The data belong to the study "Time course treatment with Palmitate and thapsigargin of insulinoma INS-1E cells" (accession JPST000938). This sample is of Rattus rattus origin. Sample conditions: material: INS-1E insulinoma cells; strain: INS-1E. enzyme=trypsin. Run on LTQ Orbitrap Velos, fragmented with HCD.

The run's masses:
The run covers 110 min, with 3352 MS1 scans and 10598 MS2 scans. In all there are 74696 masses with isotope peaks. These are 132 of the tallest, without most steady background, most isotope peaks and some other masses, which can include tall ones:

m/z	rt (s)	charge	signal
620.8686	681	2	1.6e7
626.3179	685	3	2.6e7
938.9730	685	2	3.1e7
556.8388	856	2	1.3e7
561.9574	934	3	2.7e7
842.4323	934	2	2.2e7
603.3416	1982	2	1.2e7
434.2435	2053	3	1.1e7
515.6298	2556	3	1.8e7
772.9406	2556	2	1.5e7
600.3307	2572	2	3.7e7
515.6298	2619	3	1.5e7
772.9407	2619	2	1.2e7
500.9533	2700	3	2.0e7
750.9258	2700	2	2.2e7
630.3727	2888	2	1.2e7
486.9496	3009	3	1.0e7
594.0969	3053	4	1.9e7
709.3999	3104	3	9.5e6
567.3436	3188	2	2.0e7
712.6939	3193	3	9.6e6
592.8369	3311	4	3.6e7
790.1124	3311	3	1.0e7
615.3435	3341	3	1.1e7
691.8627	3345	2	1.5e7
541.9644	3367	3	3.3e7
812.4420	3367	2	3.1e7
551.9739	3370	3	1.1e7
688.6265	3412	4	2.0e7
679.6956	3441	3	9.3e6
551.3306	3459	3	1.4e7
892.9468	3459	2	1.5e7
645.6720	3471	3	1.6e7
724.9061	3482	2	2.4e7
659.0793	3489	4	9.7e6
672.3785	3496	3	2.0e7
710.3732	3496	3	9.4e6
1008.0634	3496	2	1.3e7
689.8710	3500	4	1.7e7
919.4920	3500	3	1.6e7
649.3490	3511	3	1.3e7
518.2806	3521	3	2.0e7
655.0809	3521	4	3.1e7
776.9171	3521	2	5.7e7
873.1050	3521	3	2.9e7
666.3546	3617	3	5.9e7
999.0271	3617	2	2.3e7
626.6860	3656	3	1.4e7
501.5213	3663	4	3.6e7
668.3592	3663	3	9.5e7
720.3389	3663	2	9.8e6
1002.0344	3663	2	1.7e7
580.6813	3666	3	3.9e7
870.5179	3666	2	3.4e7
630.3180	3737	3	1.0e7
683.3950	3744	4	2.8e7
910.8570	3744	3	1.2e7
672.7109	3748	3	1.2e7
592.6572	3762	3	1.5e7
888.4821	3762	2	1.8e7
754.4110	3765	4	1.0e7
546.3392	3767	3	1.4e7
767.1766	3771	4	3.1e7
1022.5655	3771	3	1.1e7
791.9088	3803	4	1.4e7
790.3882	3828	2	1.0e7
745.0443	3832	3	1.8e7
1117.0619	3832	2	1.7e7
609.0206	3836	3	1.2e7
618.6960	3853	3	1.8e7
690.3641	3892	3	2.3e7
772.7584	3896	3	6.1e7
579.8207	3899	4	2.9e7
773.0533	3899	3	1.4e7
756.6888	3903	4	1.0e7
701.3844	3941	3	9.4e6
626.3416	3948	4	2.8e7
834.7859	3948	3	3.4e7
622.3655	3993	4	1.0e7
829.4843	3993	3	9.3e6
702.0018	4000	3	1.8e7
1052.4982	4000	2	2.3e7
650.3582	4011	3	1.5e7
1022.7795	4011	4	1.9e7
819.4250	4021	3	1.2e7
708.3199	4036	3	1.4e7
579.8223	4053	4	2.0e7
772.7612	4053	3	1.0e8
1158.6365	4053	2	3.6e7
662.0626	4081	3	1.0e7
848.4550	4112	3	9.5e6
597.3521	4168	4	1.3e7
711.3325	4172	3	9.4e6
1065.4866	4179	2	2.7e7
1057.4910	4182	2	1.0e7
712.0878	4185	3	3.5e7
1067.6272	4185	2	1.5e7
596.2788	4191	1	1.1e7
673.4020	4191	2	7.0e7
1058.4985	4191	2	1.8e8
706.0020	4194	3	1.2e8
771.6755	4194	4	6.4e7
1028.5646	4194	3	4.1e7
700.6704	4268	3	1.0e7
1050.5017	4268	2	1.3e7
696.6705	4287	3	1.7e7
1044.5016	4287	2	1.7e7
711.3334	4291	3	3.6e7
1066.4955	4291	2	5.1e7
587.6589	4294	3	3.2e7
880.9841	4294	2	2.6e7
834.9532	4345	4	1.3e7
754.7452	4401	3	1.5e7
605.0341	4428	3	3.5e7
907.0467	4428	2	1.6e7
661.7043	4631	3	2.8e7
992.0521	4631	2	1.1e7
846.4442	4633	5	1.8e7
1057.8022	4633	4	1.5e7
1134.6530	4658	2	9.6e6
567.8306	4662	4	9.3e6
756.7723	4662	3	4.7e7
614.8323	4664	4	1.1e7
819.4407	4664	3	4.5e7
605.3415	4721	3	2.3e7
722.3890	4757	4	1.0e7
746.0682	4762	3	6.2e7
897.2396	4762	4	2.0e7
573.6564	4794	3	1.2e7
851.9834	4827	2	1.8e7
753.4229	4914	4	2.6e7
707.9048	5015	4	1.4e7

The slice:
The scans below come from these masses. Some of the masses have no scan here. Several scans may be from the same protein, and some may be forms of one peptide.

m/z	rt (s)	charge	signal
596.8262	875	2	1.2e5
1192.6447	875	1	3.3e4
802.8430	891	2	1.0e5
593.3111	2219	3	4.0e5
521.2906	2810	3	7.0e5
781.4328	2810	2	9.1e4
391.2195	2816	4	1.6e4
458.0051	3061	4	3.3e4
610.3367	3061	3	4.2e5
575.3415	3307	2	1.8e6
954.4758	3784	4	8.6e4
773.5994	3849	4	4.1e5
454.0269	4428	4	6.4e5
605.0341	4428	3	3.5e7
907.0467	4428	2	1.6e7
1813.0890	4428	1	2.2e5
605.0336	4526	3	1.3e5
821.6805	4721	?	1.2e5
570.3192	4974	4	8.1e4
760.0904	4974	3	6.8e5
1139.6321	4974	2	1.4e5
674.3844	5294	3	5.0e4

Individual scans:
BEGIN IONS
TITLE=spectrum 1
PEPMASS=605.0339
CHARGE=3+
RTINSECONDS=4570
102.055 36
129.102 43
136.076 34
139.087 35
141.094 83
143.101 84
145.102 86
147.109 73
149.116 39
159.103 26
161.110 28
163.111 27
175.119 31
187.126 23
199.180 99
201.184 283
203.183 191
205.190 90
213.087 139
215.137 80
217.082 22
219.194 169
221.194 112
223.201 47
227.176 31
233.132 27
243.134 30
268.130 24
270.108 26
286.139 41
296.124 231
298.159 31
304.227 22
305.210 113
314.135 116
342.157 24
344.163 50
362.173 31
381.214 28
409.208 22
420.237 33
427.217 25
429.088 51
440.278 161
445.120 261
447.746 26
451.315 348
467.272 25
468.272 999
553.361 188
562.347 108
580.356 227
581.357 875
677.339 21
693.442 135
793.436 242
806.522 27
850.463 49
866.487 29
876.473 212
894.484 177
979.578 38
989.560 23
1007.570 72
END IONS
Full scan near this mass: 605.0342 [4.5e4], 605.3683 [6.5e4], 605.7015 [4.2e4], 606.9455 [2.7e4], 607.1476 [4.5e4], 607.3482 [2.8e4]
Assigned peaks: imm E (102.055), imm Y (136.076), LL-CO internal (199.180), PD internal (213.087), TL internal (215.137), DT internal (217.082), LL internal (227.176), LE internal (243.134), PDT-H2O internal (296.124), tag ion (305.210), PDT internal (314.135), LPDT internal (427.217), a1+ (440.278), y1+ (451.315), b1+ (468.272), a2+ (553.361), y2-H2O+ (562.347), y2+ (580.356), b2+ (581.357), y3+ (693.442), b4+ (793.436), y4+ (806.522), a5+ (866.487), b5-H2O+ (876.473), b5+ (894.484), a6+ (979.578), b6-H2O+ (989.560), b6+ (1007.570)
Possible identities:
- [iTRAQ8plex]-YLPDTLLLEK[iTRAQ8plex] 99%
Source protein: Catechol O-methyltransferase (Comt, P22734, Rattus norvegicus)

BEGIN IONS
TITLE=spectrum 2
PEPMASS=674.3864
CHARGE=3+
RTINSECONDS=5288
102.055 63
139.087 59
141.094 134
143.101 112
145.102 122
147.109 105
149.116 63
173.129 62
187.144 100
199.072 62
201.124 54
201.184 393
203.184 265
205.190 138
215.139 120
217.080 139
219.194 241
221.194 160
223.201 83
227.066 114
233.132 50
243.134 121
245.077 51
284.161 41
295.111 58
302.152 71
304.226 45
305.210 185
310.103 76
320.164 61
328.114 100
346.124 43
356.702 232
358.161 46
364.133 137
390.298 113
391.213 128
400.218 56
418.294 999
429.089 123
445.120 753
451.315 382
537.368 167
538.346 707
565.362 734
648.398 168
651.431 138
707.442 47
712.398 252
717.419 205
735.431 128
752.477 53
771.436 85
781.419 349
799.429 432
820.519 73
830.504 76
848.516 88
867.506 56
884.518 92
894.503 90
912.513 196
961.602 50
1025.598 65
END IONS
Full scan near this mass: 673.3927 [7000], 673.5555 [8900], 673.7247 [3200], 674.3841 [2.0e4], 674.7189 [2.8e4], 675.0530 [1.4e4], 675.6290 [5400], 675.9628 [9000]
Assigned peaks: imm E (102.055), SL-CO internal (173.129), TL-CO internal (187.144), DT-H2O internal (199.072), SL internal (201.124), TL internal (215.139), DT internal (217.080), ED-H2O internal (227.066), LE internal (243.134), ED internal (245.077), FM[Oxidation] internal (295.111), tag ion (305.210), EDT-H2O internal (328.114), EDT internal (346.124), LED internal (358.161), a1+ (390.298), b1+ (418.294), y1+ (451.315), a2+ (537.368), y2+ (538.346), b2+ (565.362), b3-CH4SO+ (648.398), y3+ (651.431), b3+ (712.398), b4-CH4SO+ (735.431), y4+ (752.477), a4+ (771.436), b4-H2O+ (781.419), b4+ (799.429), b5-CH4SO+ (848.516), y5+ (867.506), a5+ (884.518), b5-H2O+ (894.503), b5+ (912.513), b6-CH4SO+ (961.602), b6+ (1025.598)
Possible identities:
- [iTRAQ8plex]-LFM[Oxidation]SLLEDTLSK[iTRAQ8plex] 99%
Source protein: Ubiquitin carboxyl-terminal hydrolase 48 (Usp48, Q76LT8, Rattus norvegicus)

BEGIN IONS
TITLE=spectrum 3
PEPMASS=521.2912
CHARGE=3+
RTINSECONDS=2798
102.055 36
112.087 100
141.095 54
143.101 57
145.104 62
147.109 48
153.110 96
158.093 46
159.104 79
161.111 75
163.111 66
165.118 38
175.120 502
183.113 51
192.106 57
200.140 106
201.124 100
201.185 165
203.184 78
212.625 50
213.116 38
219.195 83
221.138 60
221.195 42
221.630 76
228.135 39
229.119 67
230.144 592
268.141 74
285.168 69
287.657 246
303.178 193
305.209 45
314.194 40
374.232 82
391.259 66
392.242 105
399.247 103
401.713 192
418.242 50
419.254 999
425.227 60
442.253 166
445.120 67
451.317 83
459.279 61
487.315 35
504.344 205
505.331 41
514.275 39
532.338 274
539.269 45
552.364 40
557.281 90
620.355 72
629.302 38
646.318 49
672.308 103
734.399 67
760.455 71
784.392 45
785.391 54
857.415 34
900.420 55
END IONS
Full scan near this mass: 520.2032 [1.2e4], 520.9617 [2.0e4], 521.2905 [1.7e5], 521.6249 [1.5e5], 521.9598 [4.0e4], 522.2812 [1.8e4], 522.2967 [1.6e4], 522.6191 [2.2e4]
Assigned peaks: imm R-NH3 (112.087), y1-NH3+ (158.093), y1+ (175.120), ID-CO internal (201.124), y3-NH3++ (221.630), ID internal (229.119), y3++ (230.144), QR internal (285.168), y4++ (287.657), tag ion (305.209), y2-NH3+ (314.194), a1+ (391.259), y6++ (401.713), b1+ (419.254), y3-NH3+ (442.253), y3+ (459.279), a2+ (504.344), b2+ (532.338), y4-NH3+ (557.281), y5-NH3+ (672.308), b4+ (760.455), y6-NH3+ (785.391), y7-NH3+ (900.420)
Possible identities:
- [iTRAQ8plex]-NLIDLDDQRR 99%
Source protein: Osmosensitive cation channel TMEM63C (Tmem63c, D3ZNF5, Rattus norvegicus)

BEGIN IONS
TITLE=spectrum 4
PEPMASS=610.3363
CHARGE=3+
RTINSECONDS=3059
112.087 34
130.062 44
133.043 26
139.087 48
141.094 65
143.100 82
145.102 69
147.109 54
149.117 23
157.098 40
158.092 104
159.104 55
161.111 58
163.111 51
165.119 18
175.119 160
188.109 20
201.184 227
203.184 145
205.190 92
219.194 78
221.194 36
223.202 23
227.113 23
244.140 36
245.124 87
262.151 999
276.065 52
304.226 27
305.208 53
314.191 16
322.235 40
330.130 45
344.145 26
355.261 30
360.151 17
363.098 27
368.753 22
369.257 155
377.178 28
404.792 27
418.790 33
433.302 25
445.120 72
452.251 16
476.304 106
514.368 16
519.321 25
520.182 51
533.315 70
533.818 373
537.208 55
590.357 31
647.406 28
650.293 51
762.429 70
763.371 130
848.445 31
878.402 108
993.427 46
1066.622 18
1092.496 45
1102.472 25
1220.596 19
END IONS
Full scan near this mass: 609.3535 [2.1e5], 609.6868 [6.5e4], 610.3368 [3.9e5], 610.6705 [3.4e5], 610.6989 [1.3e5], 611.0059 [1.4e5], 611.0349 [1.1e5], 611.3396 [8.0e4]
Assigned peaks: imm R-NH3 (112.087), imm C(cam) (133.043), y1-NH3+ (158.092), y1+ (175.119), y2-H2O+ (244.140), y2-NH3+ (245.124), y2+ (262.151), C[Carbamidomethyl]D internal (276.065), tag ion (305.208), VDD internal (330.130), DDI internal (344.145), y3-NH3+ (360.151), C[Carbamidomethyl]DS internal (363.098), b1++ (369.257), y3+ (377.178), b2++ (418.790), b3++ (476.304), y4-NH3+ (520.182), b4++ (533.818), y4+ (537.208), b5++ (590.357), y5+ (650.293), y6+ (763.371), y7+ (878.402), y8+ (993.427), b4+ (1066.622), y9+ (1092.496)
Possible identities:
- [iTRAQ8plex]-K[iTRAQ8plex]VDDIIC[Carbamidomethyl]DSR 99%
Source protein: Laminin subunit beta-1 (Lamb1, A0A8I5ZQ25, Rattus norvegicus)

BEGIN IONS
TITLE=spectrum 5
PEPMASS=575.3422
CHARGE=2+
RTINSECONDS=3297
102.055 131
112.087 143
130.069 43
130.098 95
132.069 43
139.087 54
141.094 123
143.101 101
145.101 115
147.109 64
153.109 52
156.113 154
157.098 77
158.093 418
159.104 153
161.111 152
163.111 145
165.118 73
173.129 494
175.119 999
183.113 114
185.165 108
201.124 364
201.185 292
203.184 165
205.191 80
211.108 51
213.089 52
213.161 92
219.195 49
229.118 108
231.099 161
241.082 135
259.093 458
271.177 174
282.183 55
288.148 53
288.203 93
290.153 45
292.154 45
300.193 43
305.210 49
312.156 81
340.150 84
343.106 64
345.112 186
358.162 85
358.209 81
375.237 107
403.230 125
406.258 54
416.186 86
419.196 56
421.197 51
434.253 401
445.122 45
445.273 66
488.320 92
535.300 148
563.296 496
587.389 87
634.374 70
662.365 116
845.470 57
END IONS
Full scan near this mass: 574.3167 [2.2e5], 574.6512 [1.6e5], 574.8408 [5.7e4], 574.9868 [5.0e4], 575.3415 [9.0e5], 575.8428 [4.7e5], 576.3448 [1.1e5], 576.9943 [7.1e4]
Assigned peaks: imm E (102.055), imm R-NH3 (112.087), y1-NH3+ (158.093), y1+ (175.119), y2-NH3+ (271.177), VLS-H2O internal (282.183), y2+ (288.203), VLS internal (300.193), tag ion (305.210), y3-NH3+ (358.209), y3+ (375.237), a1+ (406.258), b1+ (434.253), y4+ (488.320), a2+ (535.300), b2+ (563.296), y5+ (587.389), a3+ (634.374), b3+ (662.365)
Possible identities:
- [iTRAQ8plex]-EEVLSLR 99%
Source protein: Conserved oligomeric Golgi complex subunit 2 (Cog2, A6KJ08, Rattus norvegicus)

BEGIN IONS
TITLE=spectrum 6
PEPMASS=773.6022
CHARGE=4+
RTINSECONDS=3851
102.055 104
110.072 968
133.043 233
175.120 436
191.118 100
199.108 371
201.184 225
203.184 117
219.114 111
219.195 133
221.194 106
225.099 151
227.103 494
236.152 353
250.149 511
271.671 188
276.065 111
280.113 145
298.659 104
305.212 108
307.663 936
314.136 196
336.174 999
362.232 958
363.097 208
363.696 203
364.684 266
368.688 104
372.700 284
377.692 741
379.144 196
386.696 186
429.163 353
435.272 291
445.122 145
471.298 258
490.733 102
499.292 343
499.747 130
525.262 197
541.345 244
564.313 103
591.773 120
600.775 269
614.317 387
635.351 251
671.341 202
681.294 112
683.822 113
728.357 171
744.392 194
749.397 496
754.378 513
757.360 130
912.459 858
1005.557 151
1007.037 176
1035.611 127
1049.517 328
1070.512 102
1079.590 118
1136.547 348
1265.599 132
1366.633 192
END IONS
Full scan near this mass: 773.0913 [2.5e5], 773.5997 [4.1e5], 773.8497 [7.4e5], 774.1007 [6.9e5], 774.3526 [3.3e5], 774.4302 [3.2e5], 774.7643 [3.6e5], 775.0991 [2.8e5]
Assigned peaks: imm E (102.055), imm H (110.072), imm C(cam) (133.043), y1+ (175.120), FA-CO internal (191.118), TP internal (199.108), FA internal (219.114), SH internal (225.099), PE internal (227.103), b2++ (250.149), DC[Carbamidomethyl] internal (276.065), b3-H2O++ (298.659), tag ion (305.212), b3++ (307.663), PES internal (314.136), b4++ (336.174), b1+ (362.232), SDC[Carbamidomethyl] internal (363.097), b5-H2O++ (377.692), C[Carbamidomethyl]FA internal (379.144), b5++ (386.696), PESD internal (429.163), y3+ (435.272), a2+ (471.298), b7-H2O++ (490.733), b2+ (499.292), b7++ (499.747), y8++ (525.262), y4+ (564.313), b9-H2O++ (591.773), b9++ (600.775), b3+ (614.317), y5+ (635.351), b4+ (671.341), y11++ (683.822), y6+ (749.397), b5-H2O+ (754.378), y12++ (757.360), y7+ (912.459), y8+ (1049.517), y9+ (1136.547), y10+ (1265.599), y11+ (1366.633)
Possible identities:
- [iTRAQ8plex]-GHDGTPESDC[Carbamidomethyl]FAFTESHYNAELFR 99%
Source protein: RAB GTPase activating protein 1 (Rabgap1, D3ZX42, Rattus norvegicus)

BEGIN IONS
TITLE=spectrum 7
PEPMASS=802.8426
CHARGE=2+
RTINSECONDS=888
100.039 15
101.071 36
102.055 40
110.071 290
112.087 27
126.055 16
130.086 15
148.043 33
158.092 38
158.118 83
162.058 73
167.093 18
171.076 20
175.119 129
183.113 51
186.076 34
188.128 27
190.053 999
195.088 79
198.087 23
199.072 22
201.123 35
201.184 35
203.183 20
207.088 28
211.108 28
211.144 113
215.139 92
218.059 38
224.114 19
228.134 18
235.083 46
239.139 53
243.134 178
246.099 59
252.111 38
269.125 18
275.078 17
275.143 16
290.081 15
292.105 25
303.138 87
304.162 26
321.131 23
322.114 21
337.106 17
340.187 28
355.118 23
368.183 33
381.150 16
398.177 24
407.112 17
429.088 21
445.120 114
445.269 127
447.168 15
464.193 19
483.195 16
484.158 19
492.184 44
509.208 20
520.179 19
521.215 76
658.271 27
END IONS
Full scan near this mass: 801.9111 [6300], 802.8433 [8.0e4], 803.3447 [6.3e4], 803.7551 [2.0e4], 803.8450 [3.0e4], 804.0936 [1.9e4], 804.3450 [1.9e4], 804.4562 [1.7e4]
Assigned peaks: imm Q (101.071), imm E (102.055), imm H (110.071), imm R-NH3 (112.087), y1-NH3+ (158.092), a1+ (162.058), HG-CO internal (167.093), y1+ (175.119), b1+ (190.053), HG internal (195.088), LE-CO internal (215.139), GC[Carbamidomethyl] internal (218.059), NH-CO internal (224.114), VQ internal (228.134), b2-CH4SO+ (239.139), LE internal (243.134), NH internal (252.111), a2+ (275.143), C[Carbamidomethyl]E internal (290.081), b2+ (303.138), y2+ (304.162), HGC[Carbamidomethyl] internal (355.118), b3-CH4SO+ (368.183), y3-NH3+ (447.168), y3+ (464.193), HGC[Carbamidomethyl]E internal (484.158), y4+ (521.215), y5+ (658.271)
Possible identities:
- [Acetyl]-M[Oxidation]LEVQSSNHGC[Carbamidomethyl]ER 99%
Source protein: Dual specificity protein phosphatase 12 (Dusp12, Q9JIM4, Rattus norvegicus)

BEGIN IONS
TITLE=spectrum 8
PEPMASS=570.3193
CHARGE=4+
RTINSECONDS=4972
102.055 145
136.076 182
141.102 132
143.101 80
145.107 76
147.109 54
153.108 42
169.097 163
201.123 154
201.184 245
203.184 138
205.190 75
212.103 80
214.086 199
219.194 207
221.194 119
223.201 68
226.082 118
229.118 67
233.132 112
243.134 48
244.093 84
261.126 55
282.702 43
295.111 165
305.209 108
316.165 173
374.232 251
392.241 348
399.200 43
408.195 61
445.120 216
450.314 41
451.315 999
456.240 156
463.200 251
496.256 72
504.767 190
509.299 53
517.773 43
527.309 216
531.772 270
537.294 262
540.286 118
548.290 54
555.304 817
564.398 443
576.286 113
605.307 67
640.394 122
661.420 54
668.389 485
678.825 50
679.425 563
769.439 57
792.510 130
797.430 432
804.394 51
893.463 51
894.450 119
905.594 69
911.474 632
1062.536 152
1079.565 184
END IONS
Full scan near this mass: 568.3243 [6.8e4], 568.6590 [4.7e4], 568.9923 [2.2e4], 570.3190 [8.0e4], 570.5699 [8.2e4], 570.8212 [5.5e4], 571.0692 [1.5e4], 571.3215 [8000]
Assigned peaks: imm E (102.055), imm Y (136.076), PA-CO internal (141.102), PA internal (169.097), LD-CO internal (201.123), NP internal (212.103), EN-H2O internal (226.082), LD internal (229.118), M[Oxidation]L-CO internal (233.132), LE internal (243.134), EN internal (244.093), M[Oxidation]L internal (261.126), y2++ (282.702), FM[Oxidation] internal (295.111), tag ion (305.209), PAF internal (316.165), b1+ (392.241), FM[Oxidation]L internal (408.195), y1+ (451.315), PAFM[Oxidation] internal (463.200), a2+ (527.309), b2-H2O+ (537.294), b2+ (555.304), y2+ (564.398), PAFM[Oxidation]L internal (576.286), a3+ (640.394), y3-H2O+ (661.420), b3+ (668.389), y3+ (679.425), a4+ (769.439), y4+ (792.510), b4+ (797.430), b5-H2O+ (893.463), b5-NH3+ (894.450), y5+ (905.594), b5+ (911.474), b7-NH3+ (1062.536), b7+ (1079.565)
Possible identities:
- [iTRAQ8plex]-SYLENPAFM[Oxidation]LLDLK[iTRAQ8plex] 99%
Source protein: Dihydrolipoamide acetyltransferase component of pyruvate dehydrogenase complex (Dbt, F7EMY8, Rattus norvegicus)

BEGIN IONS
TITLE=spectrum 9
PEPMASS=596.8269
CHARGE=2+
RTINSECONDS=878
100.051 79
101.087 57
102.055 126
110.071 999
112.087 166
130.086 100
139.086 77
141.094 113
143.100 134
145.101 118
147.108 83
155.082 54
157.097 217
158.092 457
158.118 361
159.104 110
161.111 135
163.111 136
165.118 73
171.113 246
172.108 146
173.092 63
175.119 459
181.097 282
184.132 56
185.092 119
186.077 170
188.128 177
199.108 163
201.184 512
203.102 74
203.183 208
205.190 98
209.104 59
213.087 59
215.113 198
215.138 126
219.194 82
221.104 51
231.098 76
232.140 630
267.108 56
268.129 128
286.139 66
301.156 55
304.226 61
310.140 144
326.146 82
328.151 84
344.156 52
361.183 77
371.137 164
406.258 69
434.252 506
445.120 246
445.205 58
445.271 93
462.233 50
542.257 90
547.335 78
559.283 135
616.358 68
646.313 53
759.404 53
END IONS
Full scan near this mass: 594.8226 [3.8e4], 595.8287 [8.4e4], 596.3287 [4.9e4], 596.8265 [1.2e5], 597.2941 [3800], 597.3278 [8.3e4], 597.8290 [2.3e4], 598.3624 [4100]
Assigned peaks: imm E (102.055), imm R-NH3 (112.087), y1-NH3+ (158.092), y1+ (175.119), y2-NH3+ (215.113), y2+ (232.140), SPT-H2O internal (268.129), SPT internal (286.139), PTE-H2O internal (310.140), PTE internal (328.151), y3-NH3+ (344.156), y3+ (361.183), a1+ (406.258), b1+ (434.252), y4-NH3+ (445.205), y4+ (462.233), y5-NH3+ (542.257), b2+ (547.335), y5+ (559.283), b3-H2O+ (616.358), y6+ (646.313), y7+ (759.404)
Possible identities:
- [iTRAQ8plex]-ELSPTEGR 99%
Source protein: Hect domain and RLD 3 (Predicted), isoform CRA_a (Herc3, A6K140, Rattus norvegicus)

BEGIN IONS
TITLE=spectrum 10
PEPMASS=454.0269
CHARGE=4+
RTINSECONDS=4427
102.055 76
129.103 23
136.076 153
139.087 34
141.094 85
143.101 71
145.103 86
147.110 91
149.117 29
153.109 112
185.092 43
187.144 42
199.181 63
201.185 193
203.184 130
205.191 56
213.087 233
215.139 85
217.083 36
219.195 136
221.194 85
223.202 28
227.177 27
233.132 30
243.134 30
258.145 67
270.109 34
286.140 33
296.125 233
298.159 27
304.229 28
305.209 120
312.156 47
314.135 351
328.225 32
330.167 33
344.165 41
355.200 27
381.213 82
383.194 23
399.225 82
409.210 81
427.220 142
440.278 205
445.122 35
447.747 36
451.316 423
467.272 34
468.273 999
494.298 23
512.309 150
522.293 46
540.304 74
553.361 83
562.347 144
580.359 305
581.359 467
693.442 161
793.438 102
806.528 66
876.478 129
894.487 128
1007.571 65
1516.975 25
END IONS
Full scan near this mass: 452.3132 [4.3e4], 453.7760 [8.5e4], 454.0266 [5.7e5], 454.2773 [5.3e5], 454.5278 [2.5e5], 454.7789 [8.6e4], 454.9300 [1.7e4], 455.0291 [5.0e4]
The same neutral mass as scan 1, at another charge, but 2 min earlier. The peaks in common include scan 1's b2+, b4+, b5+, b6+, y1+, y2+, y3+ and y4+.
Assigned peaks: imm E (102.055), imm Y (136.076), PD-CO internal (185.092), TL-CO internal (187.144), LL-CO internal (199.181), PD internal (213.087), TL internal (215.139), DT internal (217.083), LL internal (227.177), LE internal (243.134), PDT-H2O internal (296.125), tag ion (305.209), DTL-H2O internal (312.156), PDT internal (314.135), TLL internal (328.225), DTL internal (330.167), LPDT internal (427.220), a1+ (440.278), y1+ (451.316), b1+ (468.273), PDTLL internal (540.304), a2+ (553.361), y2-H2O+ (562.347), y2+ (580.359), b2+ (581.359), y3+ (693.442), b4+ (793.438), y4+ (806.528), b5-H2O+ (876.478), b5+ (894.487), b6+ (1007.571)
Possible identities:
- [iTRAQ8plex]-YLPDTLLLEK[iTRAQ8plex] 99%
Source protein: Catechol O-methyltransferase (Comt, P22734, Rattus norvegicus)

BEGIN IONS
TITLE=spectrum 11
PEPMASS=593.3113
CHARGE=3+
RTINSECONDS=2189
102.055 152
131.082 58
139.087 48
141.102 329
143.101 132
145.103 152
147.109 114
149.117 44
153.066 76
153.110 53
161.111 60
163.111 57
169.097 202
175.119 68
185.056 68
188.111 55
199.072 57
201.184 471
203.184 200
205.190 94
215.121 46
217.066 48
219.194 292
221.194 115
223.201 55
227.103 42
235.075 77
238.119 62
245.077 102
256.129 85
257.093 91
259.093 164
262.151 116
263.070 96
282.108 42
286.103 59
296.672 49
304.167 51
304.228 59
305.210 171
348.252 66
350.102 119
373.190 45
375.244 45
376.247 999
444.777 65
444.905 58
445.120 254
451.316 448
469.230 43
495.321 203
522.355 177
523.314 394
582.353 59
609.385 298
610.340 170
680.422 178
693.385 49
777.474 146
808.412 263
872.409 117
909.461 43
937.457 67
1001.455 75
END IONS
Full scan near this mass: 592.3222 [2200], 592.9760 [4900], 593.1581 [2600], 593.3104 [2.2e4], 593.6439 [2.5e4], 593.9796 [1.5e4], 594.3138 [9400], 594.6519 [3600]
Assigned peaks: imm E (102.055), PAS-H2O internal (238.119), PAS internal (256.129), tag ion (305.210), a1+ (348.252), SM[Oxidation]D internal (350.102), b1+ (376.247), y1+ (451.316), a2+ (495.321), y2+ (522.355), b2+ (523.314), a3+ (582.353), y3+ (609.385), b3+ (610.340), y4+ (680.422), b4-CH4SO+ (693.385), y5+ (777.474), b5-CH4SO+ (808.412), b5+ (872.409), b6-CH4SO+ (937.457), b6+ (1001.455)
Possible identities:
- [iTRAQ8plex]-AFSM[Oxidation]DEPASAK[iTRAQ8plex] 99%
Source protein: G-protein coupled receptor family C group 5 member C (Gprc5c, Q3KRC4, Rattus norvegicus)

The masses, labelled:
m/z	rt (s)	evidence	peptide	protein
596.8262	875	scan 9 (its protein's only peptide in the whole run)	[iTRAQ8plex]-ELSPTEGR	Herc3 (rests on one peptide)
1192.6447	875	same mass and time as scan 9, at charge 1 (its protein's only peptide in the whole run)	[iTRAQ8plex]-ELSPTEGR	Herc3 (rests on one peptide)
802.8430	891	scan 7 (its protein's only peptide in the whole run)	[Acetyl]-M[Oxidation]LEVQSSNHGC[Carbamidomethyl]ER	Dusp12 (rests on one peptide)
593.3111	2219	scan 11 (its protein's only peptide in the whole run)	[iTRAQ8plex]-AFSM[Oxidation]DEPASAK[iTRAQ8plex]	Gprc5c (rests on one peptide)
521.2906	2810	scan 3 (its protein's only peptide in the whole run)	[iTRAQ8plex]-NLIDLDDQRR	Tmem63c (rests on one peptide)
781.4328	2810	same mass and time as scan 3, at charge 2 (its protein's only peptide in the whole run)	[iTRAQ8plex]-NLIDLDDQRR	Tmem63c (rests on one peptide)
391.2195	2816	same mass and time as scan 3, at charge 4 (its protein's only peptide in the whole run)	[iTRAQ8plex]-NLIDLDDQRR	Tmem63c (rests on one peptide)
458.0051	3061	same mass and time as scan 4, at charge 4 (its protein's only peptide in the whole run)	[iTRAQ8plex]-K[iTRAQ8plex]VDDIIC[Carbamidomethyl]DSR	Lamb1 (rests on one peptide)
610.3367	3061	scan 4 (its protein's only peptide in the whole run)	[iTRAQ8plex]-K[iTRAQ8plex]VDDIIC[Carbamidomethyl]DSR	Lamb1 (rests on one peptide)
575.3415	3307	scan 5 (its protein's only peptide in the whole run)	[iTRAQ8plex]-EEVLSLR	Cog2 (rests on one peptide)
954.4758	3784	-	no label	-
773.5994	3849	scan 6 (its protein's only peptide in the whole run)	[iTRAQ8plex]-GHDGTPESDC[Carbamidomethyl]FAFTESHYNAELFR	Rabgap1 (rests on one peptide)
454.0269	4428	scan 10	[iTRAQ8plex]-YLPDTLLLEK[iTRAQ8plex]	Comt
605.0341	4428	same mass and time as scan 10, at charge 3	[iTRAQ8plex]-YLPDTLLLEK[iTRAQ8plex]	Comt
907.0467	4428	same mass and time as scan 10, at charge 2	[iTRAQ8plex]-YLPDTLLLEK[iTRAQ8plex]	Comt
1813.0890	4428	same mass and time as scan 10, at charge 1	[iTRAQ8plex]-YLPDTLLLEK[iTRAQ8plex]	Comt
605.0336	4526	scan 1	[iTRAQ8plex]-YLPDTLLLEK[iTRAQ8plex]	Comt
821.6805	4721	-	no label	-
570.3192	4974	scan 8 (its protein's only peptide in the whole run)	[iTRAQ8plex]-SYLENPAFM[Oxidation]LLDLK[iTRAQ8plex]	Dbt (rests on one peptide)
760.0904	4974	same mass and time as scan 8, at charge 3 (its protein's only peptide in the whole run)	[iTRAQ8plex]-SYLENPAFM[Oxidation]LLDLK[iTRAQ8plex]	Dbt (rests on one peptide)
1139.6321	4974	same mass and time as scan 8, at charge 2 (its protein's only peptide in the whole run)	[iTRAQ8plex]-SYLENPAFM[Oxidation]LLDLK[iTRAQ8plex]	Dbt (rests on one peptide)
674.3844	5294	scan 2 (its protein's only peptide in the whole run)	[iTRAQ8plex]-LFM[Oxidation]SLLEDTLSK[iTRAQ8plex]	Usp48 (rests on one peptide)